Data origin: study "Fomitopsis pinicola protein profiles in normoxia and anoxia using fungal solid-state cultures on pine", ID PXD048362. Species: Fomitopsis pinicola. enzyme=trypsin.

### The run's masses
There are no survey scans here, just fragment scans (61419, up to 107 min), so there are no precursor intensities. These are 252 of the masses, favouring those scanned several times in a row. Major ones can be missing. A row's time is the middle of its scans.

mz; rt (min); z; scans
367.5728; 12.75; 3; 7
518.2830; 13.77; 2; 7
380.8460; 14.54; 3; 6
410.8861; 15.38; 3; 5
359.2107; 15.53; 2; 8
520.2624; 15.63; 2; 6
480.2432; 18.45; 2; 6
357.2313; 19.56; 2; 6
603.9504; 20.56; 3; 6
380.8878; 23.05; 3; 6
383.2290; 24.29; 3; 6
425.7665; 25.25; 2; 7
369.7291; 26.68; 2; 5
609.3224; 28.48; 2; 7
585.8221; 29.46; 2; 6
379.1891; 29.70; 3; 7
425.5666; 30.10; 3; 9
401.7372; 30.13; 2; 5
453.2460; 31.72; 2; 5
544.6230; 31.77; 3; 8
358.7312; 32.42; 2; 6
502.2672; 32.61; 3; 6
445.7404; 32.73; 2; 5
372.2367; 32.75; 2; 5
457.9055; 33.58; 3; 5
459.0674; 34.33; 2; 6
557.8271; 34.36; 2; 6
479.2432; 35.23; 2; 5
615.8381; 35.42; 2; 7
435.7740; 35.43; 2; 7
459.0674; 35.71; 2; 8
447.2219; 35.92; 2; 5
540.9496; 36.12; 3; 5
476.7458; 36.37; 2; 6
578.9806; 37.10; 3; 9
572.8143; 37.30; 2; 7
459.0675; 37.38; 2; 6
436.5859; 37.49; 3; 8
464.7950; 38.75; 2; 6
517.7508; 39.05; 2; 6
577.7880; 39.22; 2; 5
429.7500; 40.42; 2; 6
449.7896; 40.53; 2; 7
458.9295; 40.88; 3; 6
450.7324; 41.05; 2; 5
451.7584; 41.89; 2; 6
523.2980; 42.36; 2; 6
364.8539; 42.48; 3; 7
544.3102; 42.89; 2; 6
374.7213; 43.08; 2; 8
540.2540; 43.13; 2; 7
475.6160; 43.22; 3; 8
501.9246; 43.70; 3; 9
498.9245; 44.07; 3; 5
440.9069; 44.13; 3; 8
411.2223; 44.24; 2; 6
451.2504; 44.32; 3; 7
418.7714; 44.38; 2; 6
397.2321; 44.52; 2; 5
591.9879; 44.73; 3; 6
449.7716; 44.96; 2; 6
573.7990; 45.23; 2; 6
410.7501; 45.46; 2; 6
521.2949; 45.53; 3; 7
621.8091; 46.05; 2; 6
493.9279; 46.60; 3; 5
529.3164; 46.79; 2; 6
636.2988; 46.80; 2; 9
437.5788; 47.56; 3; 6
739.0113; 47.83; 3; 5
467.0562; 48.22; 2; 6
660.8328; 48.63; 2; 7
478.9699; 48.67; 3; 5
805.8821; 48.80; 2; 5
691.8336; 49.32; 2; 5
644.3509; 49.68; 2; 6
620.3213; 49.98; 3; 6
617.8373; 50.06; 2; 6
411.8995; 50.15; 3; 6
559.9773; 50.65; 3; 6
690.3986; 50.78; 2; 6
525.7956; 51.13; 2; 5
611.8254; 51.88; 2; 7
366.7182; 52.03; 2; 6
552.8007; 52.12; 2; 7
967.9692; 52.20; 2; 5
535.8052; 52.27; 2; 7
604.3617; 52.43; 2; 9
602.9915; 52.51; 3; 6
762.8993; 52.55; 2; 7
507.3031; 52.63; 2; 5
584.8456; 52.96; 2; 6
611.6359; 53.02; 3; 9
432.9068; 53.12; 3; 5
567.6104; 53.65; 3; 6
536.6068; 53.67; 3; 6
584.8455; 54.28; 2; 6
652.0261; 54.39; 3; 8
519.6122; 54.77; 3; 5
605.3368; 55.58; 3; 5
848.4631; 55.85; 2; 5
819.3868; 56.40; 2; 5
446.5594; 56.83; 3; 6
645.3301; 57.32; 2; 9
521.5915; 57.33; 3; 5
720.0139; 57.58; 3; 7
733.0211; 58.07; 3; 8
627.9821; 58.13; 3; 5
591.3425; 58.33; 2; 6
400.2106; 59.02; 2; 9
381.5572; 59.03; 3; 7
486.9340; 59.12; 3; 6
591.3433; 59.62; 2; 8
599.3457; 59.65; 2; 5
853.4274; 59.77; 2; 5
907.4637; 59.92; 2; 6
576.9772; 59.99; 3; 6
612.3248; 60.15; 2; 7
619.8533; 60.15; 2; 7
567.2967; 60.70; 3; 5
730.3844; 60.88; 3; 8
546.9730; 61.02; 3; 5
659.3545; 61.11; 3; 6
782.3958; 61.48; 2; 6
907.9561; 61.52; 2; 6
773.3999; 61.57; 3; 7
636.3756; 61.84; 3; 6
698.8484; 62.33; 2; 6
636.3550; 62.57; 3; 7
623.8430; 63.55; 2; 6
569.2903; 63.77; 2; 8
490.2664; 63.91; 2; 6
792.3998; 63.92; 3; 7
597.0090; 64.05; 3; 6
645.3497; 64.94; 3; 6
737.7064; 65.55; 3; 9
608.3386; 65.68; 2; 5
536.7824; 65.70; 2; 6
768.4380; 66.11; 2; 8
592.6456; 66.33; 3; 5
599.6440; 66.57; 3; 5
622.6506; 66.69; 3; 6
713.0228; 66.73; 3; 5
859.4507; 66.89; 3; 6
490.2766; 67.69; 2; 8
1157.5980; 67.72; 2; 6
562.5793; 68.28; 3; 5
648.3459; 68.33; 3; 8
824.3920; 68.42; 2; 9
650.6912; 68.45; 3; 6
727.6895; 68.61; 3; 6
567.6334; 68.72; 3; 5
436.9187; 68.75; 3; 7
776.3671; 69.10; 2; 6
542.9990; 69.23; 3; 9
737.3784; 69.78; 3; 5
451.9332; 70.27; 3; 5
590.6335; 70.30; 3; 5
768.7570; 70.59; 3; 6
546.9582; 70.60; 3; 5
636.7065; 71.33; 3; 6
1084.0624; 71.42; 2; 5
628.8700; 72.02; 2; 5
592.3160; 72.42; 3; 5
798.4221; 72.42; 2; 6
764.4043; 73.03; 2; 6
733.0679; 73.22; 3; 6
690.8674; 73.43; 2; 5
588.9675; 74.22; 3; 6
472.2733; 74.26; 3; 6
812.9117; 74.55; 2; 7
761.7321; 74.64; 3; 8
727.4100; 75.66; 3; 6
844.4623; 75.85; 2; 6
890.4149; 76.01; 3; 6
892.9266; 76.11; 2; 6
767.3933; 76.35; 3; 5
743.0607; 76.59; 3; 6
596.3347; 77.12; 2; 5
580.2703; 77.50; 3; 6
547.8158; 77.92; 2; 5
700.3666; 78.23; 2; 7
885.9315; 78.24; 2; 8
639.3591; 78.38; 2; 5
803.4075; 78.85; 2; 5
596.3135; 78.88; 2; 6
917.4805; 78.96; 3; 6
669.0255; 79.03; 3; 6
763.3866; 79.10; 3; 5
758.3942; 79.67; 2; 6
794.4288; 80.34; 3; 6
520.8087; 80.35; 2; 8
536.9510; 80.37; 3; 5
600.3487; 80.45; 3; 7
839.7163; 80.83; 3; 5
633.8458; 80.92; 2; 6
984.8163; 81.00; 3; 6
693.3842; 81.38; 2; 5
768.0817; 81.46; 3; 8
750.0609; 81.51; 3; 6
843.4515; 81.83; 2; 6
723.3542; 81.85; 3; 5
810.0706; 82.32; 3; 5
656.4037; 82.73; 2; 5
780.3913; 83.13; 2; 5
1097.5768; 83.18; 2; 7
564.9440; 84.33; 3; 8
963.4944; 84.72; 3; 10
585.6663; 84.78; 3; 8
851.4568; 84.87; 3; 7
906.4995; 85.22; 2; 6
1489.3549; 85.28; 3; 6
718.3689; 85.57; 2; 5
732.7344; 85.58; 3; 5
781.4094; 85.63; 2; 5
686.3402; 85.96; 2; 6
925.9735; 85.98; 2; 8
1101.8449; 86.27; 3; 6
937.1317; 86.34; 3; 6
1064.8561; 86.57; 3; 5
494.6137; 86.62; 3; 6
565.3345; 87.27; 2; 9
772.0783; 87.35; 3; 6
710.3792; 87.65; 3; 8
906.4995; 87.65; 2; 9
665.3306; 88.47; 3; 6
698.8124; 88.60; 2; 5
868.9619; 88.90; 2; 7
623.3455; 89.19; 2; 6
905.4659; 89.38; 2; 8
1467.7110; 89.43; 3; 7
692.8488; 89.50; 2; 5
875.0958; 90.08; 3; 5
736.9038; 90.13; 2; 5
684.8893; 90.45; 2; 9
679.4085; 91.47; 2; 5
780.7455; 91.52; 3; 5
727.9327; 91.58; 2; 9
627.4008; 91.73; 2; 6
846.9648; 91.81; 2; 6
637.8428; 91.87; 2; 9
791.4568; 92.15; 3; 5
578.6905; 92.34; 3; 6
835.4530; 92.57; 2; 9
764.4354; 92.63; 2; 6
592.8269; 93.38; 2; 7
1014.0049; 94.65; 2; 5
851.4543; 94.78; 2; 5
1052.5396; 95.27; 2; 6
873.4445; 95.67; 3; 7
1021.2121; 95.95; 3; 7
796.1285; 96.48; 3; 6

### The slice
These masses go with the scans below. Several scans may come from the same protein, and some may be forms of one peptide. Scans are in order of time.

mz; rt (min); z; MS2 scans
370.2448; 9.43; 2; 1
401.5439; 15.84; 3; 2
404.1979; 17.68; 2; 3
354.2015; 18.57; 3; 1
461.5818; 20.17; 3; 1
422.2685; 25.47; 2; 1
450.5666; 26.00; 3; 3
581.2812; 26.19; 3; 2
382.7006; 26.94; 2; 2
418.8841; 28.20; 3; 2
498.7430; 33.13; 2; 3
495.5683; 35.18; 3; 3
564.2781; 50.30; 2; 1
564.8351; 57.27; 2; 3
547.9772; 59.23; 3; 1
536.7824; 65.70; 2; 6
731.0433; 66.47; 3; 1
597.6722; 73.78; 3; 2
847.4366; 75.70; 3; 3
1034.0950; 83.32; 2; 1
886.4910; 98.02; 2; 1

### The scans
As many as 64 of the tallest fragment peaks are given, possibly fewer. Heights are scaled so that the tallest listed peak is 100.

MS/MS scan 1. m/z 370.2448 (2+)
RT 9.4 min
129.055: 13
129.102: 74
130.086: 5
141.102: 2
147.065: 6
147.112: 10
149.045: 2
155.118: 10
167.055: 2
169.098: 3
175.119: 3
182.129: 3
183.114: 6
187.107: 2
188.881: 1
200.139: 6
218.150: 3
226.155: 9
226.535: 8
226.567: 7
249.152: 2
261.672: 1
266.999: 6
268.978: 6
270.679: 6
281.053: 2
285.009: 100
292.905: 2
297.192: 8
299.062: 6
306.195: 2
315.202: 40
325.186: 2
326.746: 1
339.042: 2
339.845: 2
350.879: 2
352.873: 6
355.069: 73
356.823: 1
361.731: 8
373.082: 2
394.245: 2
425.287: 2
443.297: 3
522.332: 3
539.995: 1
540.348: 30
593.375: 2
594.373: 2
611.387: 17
Peak assignments: 147.112: y1, 218.150: y2, 315.202: y3, 443.297: y4, 540.348: y5, 270.679: y5 2+, 611.387: y6, 306.195: y6 2+, 200.139: b2, 297.192: b3, 425.287: b4, 261.672: b5 2+, 593.375: b6, 129.102: y1-H2O, 130.086: y1-NH3, 182.129: b2-H2O, 183.114: b2-NH3, 361.731: prec-NH3 2+, 394.245: APKP internal
Hits:
- KAPKPAK, 99%
From: 60S ribosomal protein L6 (FOMPIDRAFT_1022302, S8EKC1, Fomitopsis schrenkii)

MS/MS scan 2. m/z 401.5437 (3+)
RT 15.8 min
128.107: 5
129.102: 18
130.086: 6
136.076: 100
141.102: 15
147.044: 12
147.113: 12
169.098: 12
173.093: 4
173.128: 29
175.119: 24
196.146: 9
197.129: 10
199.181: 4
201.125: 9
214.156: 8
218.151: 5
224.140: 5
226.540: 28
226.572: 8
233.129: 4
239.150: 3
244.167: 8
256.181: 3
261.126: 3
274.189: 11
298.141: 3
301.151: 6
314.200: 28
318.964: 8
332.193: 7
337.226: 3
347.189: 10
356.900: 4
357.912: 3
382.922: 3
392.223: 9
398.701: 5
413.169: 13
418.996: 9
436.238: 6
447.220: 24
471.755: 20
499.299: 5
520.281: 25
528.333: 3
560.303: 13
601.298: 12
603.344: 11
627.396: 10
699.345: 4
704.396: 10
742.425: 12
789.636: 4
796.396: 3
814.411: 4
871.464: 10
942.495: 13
Peak assignments: 147.113: y1, 244.167: y2, 528.333: y4, 627.396: y5, 314.200: y5 2+, 742.425: y6, 871.464: y7, 436.238: y7 2+, 942.495: y8, 471.755: y8 2+, 520.281: y9 2+, 347.189: y9 3+, 261.126: b2, 129.102: y1-H2O, 130.086: y1-NH3, 233.129: a2, 298.141: PAE internal, 413.169: PAED internal, 136.076: imm(Y)
Hits:
- YPAEDVRQPK, 99%
From: 60S ribosomal protein L6 (FOMPIDRAFT_1022302, S8EKC1, Fomitopsis schrenkii)

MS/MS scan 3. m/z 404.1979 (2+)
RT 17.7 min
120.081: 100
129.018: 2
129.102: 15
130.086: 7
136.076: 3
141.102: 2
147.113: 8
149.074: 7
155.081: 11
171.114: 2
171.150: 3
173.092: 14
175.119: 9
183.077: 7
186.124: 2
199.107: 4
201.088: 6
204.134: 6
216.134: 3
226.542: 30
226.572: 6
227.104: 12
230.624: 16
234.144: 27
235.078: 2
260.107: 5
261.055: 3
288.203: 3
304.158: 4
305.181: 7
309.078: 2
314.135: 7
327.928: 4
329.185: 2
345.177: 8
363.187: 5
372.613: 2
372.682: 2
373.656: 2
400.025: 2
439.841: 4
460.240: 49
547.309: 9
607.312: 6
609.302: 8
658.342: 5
Peak assignments: 147.113: y1, 234.144: y2, 363.187: y3, 460.240: y4, 230.624: y4 2+, 607.312: y5, 304.158: y5 2+, 201.088: b2, 129.102: y1-H2O, 130.086: y1-NH3, 216.134: y2-H2O, 345.177: y3-H2O, 183.077: b2-H2O, 173.092: a2, 199.107: PE-CO internal, 227.104: PE internal, 314.135: PES internal, 120.081: imm(F)
Hits:
- EAFPESK, 99%
From: 60S ribosomal protein L6 (FOMPIDRAFT_1022302, S8EKC1, Fomitopsis schrenkii)

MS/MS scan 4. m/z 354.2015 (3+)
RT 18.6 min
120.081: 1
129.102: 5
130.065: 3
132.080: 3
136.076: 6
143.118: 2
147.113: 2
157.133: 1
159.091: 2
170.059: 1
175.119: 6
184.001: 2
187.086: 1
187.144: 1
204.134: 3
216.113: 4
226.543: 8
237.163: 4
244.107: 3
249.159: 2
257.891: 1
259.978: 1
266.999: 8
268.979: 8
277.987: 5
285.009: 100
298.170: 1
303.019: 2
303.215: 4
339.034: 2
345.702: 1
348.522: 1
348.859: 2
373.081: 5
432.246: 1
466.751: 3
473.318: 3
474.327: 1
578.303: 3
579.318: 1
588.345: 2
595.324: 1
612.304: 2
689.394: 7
Peak assignments: 175.119: y1, 303.215: y2, 473.318: y4, 237.163: y4 2+, 588.345: y5, 689.394: y6, 466.751: y8 2+, 348.522: prec-NH3 3+, 159.091: imm(W), 348.859: prec-NH3 3+ isotope
Hits:
- KGWTDGLKR, 90%
From: Defective in cullin neddylation protein (FOMPIDRAFT_1051135, S8E141, Fomitopsis schrenkii)

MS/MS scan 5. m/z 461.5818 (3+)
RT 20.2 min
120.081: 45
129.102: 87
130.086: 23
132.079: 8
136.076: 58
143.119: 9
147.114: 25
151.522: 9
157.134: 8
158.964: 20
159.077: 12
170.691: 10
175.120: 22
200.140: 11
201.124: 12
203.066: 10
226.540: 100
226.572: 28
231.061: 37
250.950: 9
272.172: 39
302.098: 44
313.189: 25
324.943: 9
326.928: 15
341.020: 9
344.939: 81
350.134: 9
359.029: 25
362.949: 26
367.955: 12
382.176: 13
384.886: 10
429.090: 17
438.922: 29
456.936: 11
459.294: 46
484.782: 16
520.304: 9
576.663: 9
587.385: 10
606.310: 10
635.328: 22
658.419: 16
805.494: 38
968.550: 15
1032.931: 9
Peak assignments: 147.114: y1, 459.294: y4, 587.385: y5, 658.419: y6, 805.494: y7, 968.550: y8, 484.782: y8 2+, 520.304: y9 2+, 635.328: y11 2+, 129.102: y1-H2O, 130.086: y1-NH3, 201.124: a2, 302.098: DDA internal, 313.189: KPS internal, 350.134: DAY internal, 382.176: AYF internal, 120.081: imm(F), 136.076: imm(Y)
Hits:
- IDDAYFAKPSKK, 99%
From: 60S ribosomal protein L6 (FOMPIDRAFT_1022302, S8EKC1, Fomitopsis schrenkii)

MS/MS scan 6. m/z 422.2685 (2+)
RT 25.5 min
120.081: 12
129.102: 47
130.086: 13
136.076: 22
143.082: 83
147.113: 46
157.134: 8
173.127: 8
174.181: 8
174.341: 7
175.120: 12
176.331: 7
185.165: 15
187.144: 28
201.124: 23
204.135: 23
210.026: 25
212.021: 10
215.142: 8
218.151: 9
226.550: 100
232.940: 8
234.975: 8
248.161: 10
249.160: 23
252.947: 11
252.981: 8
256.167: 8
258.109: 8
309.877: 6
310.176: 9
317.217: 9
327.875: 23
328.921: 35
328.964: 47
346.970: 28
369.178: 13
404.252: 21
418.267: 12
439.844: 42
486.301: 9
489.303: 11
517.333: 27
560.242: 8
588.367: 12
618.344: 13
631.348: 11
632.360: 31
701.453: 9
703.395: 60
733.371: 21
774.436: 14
Peak assignments: 147.113: y1, 248.161: y2, 418.267: y4, 489.303: y5, 588.367: y6, 701.453: y7, 143.082: b2, 256.167: b3, 129.102: y1-H2O, 130.086: y1-NH3, 201.124: y4-NH3 2+
Hits:
- AAIVAAVTK, 99%
From: 60S ribosomal protein L6 (FOMPIDRAFT_1022302, S8EKC1, Fomitopsis schrenkii)

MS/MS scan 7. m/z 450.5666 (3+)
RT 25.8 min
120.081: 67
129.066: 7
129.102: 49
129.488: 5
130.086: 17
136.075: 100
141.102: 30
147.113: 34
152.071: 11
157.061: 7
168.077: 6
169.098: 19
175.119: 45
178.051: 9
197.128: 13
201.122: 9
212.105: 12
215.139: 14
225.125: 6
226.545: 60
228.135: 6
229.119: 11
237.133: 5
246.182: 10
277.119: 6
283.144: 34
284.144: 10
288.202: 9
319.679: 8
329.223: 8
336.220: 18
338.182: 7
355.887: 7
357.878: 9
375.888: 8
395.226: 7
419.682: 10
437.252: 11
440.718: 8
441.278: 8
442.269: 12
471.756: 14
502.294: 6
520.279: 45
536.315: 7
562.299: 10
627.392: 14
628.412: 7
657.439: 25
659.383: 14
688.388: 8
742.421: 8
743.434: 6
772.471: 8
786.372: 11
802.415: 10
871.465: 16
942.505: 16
Relative to scan 2, the neutral mass is about 147.07 Da heavier. The peaks in common include that scan's y1, y5, y6, y7, y8, y8 2+ and y9 2+.
Peak assignments: 147.113: y1, 627.392: y5, 742.421: y6, 871.465: y7, 942.505: y8, 471.756: y8 2+, 520.279: y9 2+, 129.102: y1-H2O, 130.086: y1-NH3, 283.144: a2, 120.081: imm(F), 136.075: imm(Y)
Hits:
- FYPAEDVRQPK, 99%
From: 60S ribosomal protein L6 (FOMPIDRAFT_1022302, S8EKC1, Fomitopsis schrenkii)

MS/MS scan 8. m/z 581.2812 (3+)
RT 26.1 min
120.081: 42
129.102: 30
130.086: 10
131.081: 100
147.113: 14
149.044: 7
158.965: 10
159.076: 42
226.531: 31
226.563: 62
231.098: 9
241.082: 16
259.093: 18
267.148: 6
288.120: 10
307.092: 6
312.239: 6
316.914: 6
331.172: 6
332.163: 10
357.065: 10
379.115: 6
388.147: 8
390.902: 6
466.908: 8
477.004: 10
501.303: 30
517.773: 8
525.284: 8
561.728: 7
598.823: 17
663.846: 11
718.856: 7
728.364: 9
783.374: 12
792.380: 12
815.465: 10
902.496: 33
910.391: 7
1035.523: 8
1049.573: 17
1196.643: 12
Peak assignments: 147.113: y1, 501.303: y4, 815.465: y7, 902.496: y8, 1049.573: y9, 525.284: y9 2+, 1196.643: y10, 598.823: y10 2+, 792.380: y13 2+, 159.076: b2, 288.120: b3, 129.102: y1-H2O, 130.086: y1-NH3, 718.856: y12-H2O 2+, 783.374: y13-H2O 2+, 131.081: a2, 231.098: EE-CO internal, 241.082: EE-H2O internal, 259.093: EE internal, 120.081: imm(F)
Hits:
- SAEEEFFSEGKPKEK, 99%
From: 60S ribosomal protein L6 (FOMPIDRAFT_1022302, S8EKC1, Fomitopsis schrenkii)

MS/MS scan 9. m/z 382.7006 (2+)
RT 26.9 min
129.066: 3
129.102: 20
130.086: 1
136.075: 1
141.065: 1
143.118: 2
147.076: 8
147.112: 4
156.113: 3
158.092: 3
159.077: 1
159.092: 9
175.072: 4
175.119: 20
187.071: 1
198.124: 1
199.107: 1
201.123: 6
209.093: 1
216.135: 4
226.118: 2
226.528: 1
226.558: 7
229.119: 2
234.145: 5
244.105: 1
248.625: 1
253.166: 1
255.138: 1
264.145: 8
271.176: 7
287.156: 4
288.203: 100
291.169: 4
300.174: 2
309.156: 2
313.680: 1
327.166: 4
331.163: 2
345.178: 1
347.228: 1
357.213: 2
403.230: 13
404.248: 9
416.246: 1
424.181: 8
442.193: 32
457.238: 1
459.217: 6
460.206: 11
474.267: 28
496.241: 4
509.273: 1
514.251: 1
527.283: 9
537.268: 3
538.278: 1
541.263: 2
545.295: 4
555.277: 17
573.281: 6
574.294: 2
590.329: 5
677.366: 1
Peak assignments: 147.112: y1, 234.145: y2, 347.228: y3, 404.248: y4, 590.329: y5, 677.366: y6, 175.072: b2, 129.102: y1-H2O, 130.086: y1-NH3, 216.135: y2-H2O, 287.156: y5-NH3 2+, 147.076: a2, 159.092: imm(W)
Hits:
- SSWGLSK, 90%
From: 60S ribosomal protein L6 (FOMPIDRAFT_1022302, S8EKC1, Fomitopsis schrenkii)

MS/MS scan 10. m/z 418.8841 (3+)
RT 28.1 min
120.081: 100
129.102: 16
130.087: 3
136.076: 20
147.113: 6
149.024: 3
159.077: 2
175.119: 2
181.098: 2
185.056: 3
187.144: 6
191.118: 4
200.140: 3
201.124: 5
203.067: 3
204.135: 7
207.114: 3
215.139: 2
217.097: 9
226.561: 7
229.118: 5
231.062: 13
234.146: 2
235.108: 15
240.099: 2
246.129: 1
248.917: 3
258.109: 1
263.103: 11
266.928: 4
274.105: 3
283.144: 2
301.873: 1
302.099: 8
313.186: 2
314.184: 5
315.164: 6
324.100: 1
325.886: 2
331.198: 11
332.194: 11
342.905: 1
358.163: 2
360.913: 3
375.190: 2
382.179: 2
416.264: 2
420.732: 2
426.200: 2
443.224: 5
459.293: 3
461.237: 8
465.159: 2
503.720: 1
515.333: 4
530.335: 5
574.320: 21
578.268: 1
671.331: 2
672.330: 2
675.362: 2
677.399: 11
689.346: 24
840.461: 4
Compared with scan 5, the neutral mass is about 128.09 Da lighter. Recurring here: that scan's y1. Moved by the same mass: that scan's y4 to 331.198 (y3 here), y5 to 459.293 (y4 here), y6 to 530.335 (y5 here), y7 to 677.399 (y6 here), y8 to 840.461 (y7 here).
Peak assignments: 147.113: y1, 234.146: y2, 331.198: y3, 459.293: y4, 530.335: y5, 677.399: y6, 840.461: y7, 420.732: y7 2+, 229.118: b2, 129.102: y1-H2O, 130.087: y1-NH3, 313.186: y3-H2O, 201.124: a2, 200.140: AK internal, 203.067: DD-CO internal, 207.114: AY-CO internal, 231.062: DD internal, 235.108: AY internal, 302.099: DDA internal, 382.179: AYF internal, 465.159: DDAY internal, 120.081: imm(F), 136.076: imm(Y)
Hits:
- IDDAYFAKPSK, 99%
From: 60S ribosomal protein L6 (FOMPIDRAFT_1022302, S8EKC1, Fomitopsis schrenkii)
Probable co-eluting peptide: FDLEQGK, charge 2, m/z 418.71; its peaks: 204.135: y2, 263.103: b2, 332.194: y3, 461.237: y4, 574.320: y5, 689.346: y6

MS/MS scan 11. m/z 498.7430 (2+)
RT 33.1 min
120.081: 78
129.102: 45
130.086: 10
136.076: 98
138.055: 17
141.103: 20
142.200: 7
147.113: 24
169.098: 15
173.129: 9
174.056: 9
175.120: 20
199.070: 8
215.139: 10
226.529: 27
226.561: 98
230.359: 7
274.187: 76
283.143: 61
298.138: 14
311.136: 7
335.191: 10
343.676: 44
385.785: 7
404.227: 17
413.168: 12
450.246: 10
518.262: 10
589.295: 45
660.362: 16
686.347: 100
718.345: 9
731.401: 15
Against scan 7, this peptide measures about 353.21 Da lighter. Moved by the same mass, divided by the ion's charge: that scan's y5 to 274.187 (y2 here), y7 to 518.262 (y4 here), y8 to 589.295 (y5 here), y9 2+ to 343.676 (y6 2+ here).
Peak assignments: 175.120: y1, 274.187: y2, 518.262: y4, 589.295: y5, 686.347: y6, 343.676: y6 2+, 311.136: b2, 283.143: a2, 141.103: PA-CO internal, 169.098: PA internal, 298.138: PAE internal, 413.168: PAED internal, 120.081: imm(F), 136.076: imm(Y)
Hits:
- FYPAEDVR, 99%
From: 60S ribosomal protein L6 (FOMPIDRAFT_1022302, S8EKC1, Fomitopsis schrenkii)

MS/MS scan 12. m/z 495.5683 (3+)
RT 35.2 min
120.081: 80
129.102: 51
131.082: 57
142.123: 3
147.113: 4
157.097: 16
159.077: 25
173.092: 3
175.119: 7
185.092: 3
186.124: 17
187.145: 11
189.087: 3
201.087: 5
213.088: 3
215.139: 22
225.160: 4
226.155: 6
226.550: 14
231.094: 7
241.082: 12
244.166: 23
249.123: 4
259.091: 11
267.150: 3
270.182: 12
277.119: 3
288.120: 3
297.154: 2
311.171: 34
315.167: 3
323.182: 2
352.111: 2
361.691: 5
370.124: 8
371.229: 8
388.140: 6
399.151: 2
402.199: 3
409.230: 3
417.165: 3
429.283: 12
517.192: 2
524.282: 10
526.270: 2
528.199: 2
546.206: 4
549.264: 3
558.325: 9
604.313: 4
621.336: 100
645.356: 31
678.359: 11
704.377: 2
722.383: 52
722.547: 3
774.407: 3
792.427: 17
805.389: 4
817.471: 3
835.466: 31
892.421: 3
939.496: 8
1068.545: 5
Compared with scan 8, this peptide measures about 257.14 Da lighter. The peaks in common include scan 8's b2, b3 and y1. Moved by the same mass: scan 8's y4 to 244.166 (y2 here), y7 to 558.325 (y5 here), y8 to 645.356 (y6 here), y9 to 792.427 (y7 here), y10 to 939.496 (y8 here).
Peak assignments: 147.113: y1, 244.166: y2, 429.283: y4, 558.325: y5, 645.356: y6, 323.182: y6 2+, 792.427: y7, 939.496: y8, 1068.545: y9, 159.077: b2, 288.120: b3, 417.165: b4, 546.206: b5, 129.102: y1-H2O, 226.155: y2-H2O, 399.151: b4-H2O, 528.199: b5-H2O, 131.082: a2, 297.154: EGK-H2O internal, 315.167: EGK internal, 402.199: SEGK internal, 120.081: imm(F)
Hits:
- SAEEEFFSEGKPK, 99%
From: 60S ribosomal protein L6 (FOMPIDRAFT_1022302, S8EKC1, Fomitopsis schrenkii)
Probable co-eluting peptide: GVITPSYVR, charge 2, m/z 496.28; its peaks: 157.097: b2, 175.119: y1, 270.182: b3, 371.229: b4, 524.282: y4, 621.336: y5, 722.383: y6, 835.466: y7

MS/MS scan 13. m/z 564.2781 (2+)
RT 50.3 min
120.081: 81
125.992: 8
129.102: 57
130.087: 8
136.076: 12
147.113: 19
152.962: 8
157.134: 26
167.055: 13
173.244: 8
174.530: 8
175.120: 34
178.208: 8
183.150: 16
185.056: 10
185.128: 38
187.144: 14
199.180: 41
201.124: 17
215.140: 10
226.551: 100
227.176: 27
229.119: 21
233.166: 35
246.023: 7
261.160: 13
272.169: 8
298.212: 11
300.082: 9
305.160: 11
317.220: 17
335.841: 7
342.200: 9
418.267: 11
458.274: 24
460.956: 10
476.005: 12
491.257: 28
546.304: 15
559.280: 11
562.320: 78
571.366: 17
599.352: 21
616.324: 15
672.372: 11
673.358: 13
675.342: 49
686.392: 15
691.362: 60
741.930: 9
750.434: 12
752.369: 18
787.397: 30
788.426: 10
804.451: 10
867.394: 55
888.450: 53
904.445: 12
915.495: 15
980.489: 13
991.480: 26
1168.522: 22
Peak assignments: 175.120: y1, 491.257: y5, 752.369: y7, 867.394: y8, 980.489: y9, 261.160: b2, 233.166: a2, 120.081: imm(F)
Hits:
- FLDNFSAGTR, 99%
From: Phosphopantothenate-cysteine ligase (DAEQUDRAFT_686753, A0A165SFT3, Daedalea quercina)

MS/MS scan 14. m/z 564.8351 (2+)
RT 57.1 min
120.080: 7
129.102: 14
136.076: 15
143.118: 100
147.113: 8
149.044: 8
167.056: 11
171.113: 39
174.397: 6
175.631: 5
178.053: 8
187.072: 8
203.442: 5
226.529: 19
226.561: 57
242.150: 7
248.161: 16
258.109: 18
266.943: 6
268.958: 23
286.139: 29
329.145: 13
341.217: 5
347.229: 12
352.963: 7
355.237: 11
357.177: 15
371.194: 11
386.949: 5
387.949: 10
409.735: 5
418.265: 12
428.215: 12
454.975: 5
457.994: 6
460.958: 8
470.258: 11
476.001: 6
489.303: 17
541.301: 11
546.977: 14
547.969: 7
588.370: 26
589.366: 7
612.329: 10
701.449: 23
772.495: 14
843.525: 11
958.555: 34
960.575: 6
Against scan 6, the neutral mass is about 285.13 Da heavier. Shared peaks include that scan's y1, y2, y4, y5, y6 and y7. Moved by the same mass: that scan's b2 to 428.215 (b5 here), b3 to 541.301 (b6 here).
Peak assignments: 147.113: y1, 248.161: y2, 347.229: y3, 418.265: y4, 489.303: y5, 588.370: y6, 701.449: y7, 772.495: y8, 843.525: y9, 958.555: y10, 171.113: b2, 286.139: b3, 357.177: b4, 428.215: b5, 541.301: b6, 129.102: y1-H2O, 143.118: a2, 187.072: DA internal, 242.150: VAA internal, 258.109: DAA internal, 341.217: VAAV internal, 355.237: AAIV internal, 371.194: DAAI internal
Hits:
- AVDAAIVAAVTK, 99%
From: 60S ribosomal protein L6 (FOMPIDRAFT_1022302, S8EKC1, Fomitopsis schrenkii)

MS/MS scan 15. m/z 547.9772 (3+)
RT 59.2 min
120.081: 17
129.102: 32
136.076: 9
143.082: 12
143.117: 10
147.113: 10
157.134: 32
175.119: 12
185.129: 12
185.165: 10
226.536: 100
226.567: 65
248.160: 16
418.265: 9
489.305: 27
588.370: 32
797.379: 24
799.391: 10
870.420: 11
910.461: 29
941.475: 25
Relative to scan 14, the neutral mass is about 513.25 Da heavier. Shared peaks include scan 14's y1, y2, y4, y5 and y6. Shifted by that mass: scan 14's b3 to 799.391 (b8 here), b4 to 870.420 (b9 here), b5 to 941.475 (b10 here).
Peak assignments: 147.113: y1, 248.160: y2, 418.265: y4, 489.305: y5, 588.370: y6, 143.082: b2, 799.391: b8, 870.420: b9, 941.475: b10, 129.102: y1-H2O
Hits:
- AADQKAVDAAIVAAVTK, 99%
From: 60S ribosomal protein L6 (FOMPIDRAFT_1022302, S8EKC1, Fomitopsis schrenkii)

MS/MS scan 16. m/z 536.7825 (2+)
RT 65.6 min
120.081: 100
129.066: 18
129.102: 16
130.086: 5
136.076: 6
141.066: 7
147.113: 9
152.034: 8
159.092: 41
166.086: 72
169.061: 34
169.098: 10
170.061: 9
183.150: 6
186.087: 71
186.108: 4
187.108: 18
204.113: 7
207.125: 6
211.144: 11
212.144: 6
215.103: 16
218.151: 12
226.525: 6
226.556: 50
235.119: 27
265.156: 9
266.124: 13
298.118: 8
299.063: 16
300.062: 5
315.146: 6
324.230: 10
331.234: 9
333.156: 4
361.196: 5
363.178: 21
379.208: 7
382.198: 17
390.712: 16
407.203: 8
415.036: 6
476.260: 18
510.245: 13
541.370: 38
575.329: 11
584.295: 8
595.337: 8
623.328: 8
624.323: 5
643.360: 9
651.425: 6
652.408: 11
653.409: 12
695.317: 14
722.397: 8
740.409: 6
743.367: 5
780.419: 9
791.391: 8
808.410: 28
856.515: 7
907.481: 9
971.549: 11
Peak assignments: 166.086: y1, 265.156: y2, 643.360: y5, 740.409: y6, 186.087: b2, 333.156: b3, 808.410: b7, 907.481: b8, 169.061: b2-NH3, 315.146: b3-H2O, 791.391: b7-NH3, 780.419: a7, 363.178: PHQ internal, 379.208: HQL internal, 476.260: PHQL internal, 510.245: QFPH internal, 575.329: PHQLV internal, 120.081: imm(F)
Hits:
- GQFPHQLVF, 99%
From: 60S ribosomal protein L6 (FOMPIDRAFT_1022302, S8EKC1, Fomitopsis schrenkii)

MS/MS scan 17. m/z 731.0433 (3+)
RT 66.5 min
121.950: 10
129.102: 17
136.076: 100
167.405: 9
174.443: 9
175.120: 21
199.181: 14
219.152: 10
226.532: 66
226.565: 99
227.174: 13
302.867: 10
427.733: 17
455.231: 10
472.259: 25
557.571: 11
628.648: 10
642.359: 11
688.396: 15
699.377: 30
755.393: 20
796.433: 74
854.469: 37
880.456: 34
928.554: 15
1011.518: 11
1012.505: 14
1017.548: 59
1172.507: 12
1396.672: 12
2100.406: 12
Peak assignments: 175.120: y1, 472.259: y4, 642.359: y6, 699.377: y7, 796.433: y8, 1011.518: y10, 854.469: b8, 427.733: b8 2+, 1017.548: b9, 455.231: y4-NH3, 136.076: imm(Y)
Hits:
- RLDVAIDAYYTNPGGLPAER, 90%
From: Defective in cullin neddylation protein (FOMPIDRAFT_1051135, S8E141, Fomitopsis schrenkii)

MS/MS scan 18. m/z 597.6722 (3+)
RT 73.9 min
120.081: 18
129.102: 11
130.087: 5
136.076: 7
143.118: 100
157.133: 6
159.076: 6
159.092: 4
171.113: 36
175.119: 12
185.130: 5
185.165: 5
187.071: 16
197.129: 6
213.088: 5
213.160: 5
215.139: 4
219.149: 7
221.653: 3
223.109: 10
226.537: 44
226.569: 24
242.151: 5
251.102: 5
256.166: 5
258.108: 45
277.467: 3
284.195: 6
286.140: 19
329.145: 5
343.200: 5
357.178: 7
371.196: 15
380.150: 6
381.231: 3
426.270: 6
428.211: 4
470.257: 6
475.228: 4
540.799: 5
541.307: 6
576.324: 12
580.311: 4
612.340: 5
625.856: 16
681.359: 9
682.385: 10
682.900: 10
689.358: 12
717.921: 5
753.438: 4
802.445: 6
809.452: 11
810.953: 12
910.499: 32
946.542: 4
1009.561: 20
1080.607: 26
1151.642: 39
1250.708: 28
Compared with scan 14, the neutral mass is about 662.34 Da heavier. Recurring here: that scan's b2, b3, b4 and b5. Shifted by that mass: that scan's y1 to 809.452 (y6 here), y2 to 910.499 (y7 here), y3 to 1009.561 (y8 here), y4 to 1080.607 (y9 here), y5 to 1151.642 (y10 here).
Peak assignments: 175.119: y1, 580.311: y4, 681.359: y5, 809.452: y6, 910.499: y7, 1009.561: y8, 1080.607: y9, 540.799: y9 2+, 1151.642: y10, 576.324: y10 2+, 1250.708: y11, 625.856: y11 2+, 717.921: y13 2+, 753.438: y14 2+, 810.953: y15 2+, 171.113: b2, 286.140: b3, 357.178: b4, 428.211: b5, 802.445: y15-NH3 2+, 143.118: a2, 157.133: AI-CO internal, 159.076: DA-CO internal, 185.130: AI internal, 185.165: IV-CO internal, 187.071: DA internal, 213.160: IV internal, 242.151: VAA internal, 256.166: AAI internal, 258.108: DAA internal, 284.195: AIV internal, 343.200: AAVT internal, 371.196: DAAI internal, 136.076: imm(Y)
Hits:
- AVDAAIVAAVTKTEYLR, 99%
From: 60S ribosomal protein L6 (FOMPIDRAFT_1022302, S8EKC1, Fomitopsis schrenkii)

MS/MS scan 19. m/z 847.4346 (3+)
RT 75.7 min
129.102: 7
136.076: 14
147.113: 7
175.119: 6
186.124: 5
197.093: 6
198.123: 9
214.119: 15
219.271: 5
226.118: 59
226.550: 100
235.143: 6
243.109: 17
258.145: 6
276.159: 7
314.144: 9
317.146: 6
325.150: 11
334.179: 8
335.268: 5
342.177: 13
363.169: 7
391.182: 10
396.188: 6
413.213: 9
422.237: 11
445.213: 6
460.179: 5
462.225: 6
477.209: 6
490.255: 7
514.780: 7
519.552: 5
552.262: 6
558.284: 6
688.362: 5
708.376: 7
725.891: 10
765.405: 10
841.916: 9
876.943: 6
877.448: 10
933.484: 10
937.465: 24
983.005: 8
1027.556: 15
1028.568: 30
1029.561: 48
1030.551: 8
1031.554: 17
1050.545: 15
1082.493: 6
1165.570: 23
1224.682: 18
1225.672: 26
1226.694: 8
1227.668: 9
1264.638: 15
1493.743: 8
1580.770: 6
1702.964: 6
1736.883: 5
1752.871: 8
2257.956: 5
Peak assignments: 147.113: y1, 276.159: y2, 391.182: y3, 490.255: y4, 765.405: y6, 937.465: y8, 1050.545: y9, 1165.570: y10, 1264.638: y11, 1493.743: y13, 1580.770: y14, 1752.871: y16, 876.943: y16 2+, 933.484: y17 2+, 983.005: y18 2+, 214.119: b2, 342.177: b3, 413.213: b4, 129.102: y1-H2O, 258.145: y2-H2O, 197.093: b2-NH3, 325.150: b3-NH3, 396.188: b4-NH3, 186.124: a2, 314.144: NQA internal, 317.146: STQ internal, 363.169: QAY internal, 477.209: NQAY internal, 136.076: imm(Y), 877.448: y16 2+ isotope
Hits:
- VNQAYVIATSTQVDLGDFKVDEK, 99%
From: 60S ribosomal protein L6 (FOMPIDRAFT_1022302, S8EKC1, Fomitopsis schrenkii)

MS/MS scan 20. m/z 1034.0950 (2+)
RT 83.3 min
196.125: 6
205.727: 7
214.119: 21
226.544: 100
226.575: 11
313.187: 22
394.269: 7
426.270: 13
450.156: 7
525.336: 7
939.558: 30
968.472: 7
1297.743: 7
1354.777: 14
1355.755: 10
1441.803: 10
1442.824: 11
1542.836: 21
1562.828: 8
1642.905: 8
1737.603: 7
Peak assignments: 939.558: y8, 1297.743: y12, 1354.777: y13, 1441.803: y14, 1542.836: y15, 214.119: b2, 313.187: b3, 426.270: b4, 525.336: b5
Hits:
- NVVLVTSGGTTVPLELNVVR, 90%
From: Phosphopantothenate-cysteine ligase (DAEQUDRAFT_686753, A0A165SFT3, Daedalea quercina)

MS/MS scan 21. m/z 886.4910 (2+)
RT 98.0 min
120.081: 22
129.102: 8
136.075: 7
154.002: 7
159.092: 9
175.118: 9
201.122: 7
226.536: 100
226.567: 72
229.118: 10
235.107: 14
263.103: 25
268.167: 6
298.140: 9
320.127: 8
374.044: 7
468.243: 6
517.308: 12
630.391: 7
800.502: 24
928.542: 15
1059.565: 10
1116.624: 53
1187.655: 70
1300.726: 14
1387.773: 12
Peak assignments: 175.118: y1, 517.308: y4, 630.391: y5, 800.502: y7, 928.542: y8, 1116.624: y10, 1187.655: y11, 1300.726: y12, 1387.773: y13
Hits:
- LGVDSIAGMQGLLTQLR, 99%
From: Defective in cullin neddylation protein (FOMPIDRAFT_1051135, S8E141, Fomitopsis schrenkii)

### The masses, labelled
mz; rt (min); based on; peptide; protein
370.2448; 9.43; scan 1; KAPKPAK; 60S ribosomal protein L6 (S8EKC1)
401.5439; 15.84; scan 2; YPAEDVRQPK; 60S ribosomal protein L6 (S8EKC1)
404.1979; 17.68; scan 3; EAFPESK; 60S ribosomal protein L6 (S8EKC1)
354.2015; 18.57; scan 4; KGWTDGLKR; Defective in cullin neddylation protein (S8E141)
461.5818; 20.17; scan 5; IDDAYFAKPSKK; 60S ribosomal protein L6 (S8EKC1)
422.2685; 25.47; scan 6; AAIVAAVTK; 60S ribosomal protein L6 (S8EKC1)
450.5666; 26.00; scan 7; FYPAEDVRQPK; 60S ribosomal protein L6 (S8EKC1)
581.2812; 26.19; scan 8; SAEEEFFSEGKPKEK; 60S ribosomal protein L6 (S8EKC1)
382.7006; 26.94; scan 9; SSWGLSK; 60S ribosomal protein L6 (S8EKC1)
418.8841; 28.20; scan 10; IDDAYFAKPSK; 60S ribosomal protein L6 (S8EKC1)
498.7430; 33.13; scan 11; FYPAEDVR; 60S ribosomal protein L6 (S8EKC1)
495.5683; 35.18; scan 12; SAEEEFFSEGKPK; 60S ribosomal protein L6 (S8EKC1)
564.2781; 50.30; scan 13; FLDNFSAGTR; Phosphopantothenate-cysteine ligase (A0A165SFT3)
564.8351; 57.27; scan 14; AVDAAIVAAVTK; 60S ribosomal protein L6 (S8EKC1)
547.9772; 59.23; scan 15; AADQKAVDAAIVAAVTK; 60S ribosomal protein L6 (S8EKC1)
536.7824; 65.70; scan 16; GQFPHQLVF; 60S ribosomal protein L6 (S8EKC1)
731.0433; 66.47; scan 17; RLDVAIDAYYTNPGGLPAER; Defective in cullin neddylation protein (S8E141)
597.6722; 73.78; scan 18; AVDAAIVAAVTKTEYLR; 60S ribosomal protein L6 (S8EKC1)
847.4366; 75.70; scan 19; VNQAYVIATSTQVDLGDFKVDEK; 60S ribosomal protein L6 (S8EKC1)
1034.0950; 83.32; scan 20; NVVLVTSGGTTVPLELNVVR; Phosphopantothenate-cysteine ligase (A0A165SFT3)
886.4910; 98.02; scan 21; LGVDSIAGMQGLLTQLR; Defective in cullin neddylation protein (S8E141)

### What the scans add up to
- Scans 1, 2, 3, 5, 6, 7, 8, 9, 10, 11, 12, 14, 15, 16, 18 and 19: 16 peptides of 60S ribosomal protein L6 (FOMPIDRAFT_1022302, S8EKC1, Fomitopsis schrenkii). These scans cover residues 67-77, 81-87, 137-171, 175-218 and 223-238 of its 238 residues.
- Scans 4, 17 and 21: 3 peptides of Defective in cullin neddylation protein (FOMPIDRAFT_1051135, S8E141, Fomitopsis schrenkii). These scans cover residues 28-47 and 134-159 of its 292 residues.
- Scans 13 and 20: 2 peptides of Phosphopantothenate-cysteine ligase (DAEQUDRAFT_686753, A0A165SFT3, Daedalea quercina). These scans cover residues 48-77 of its 336 residues.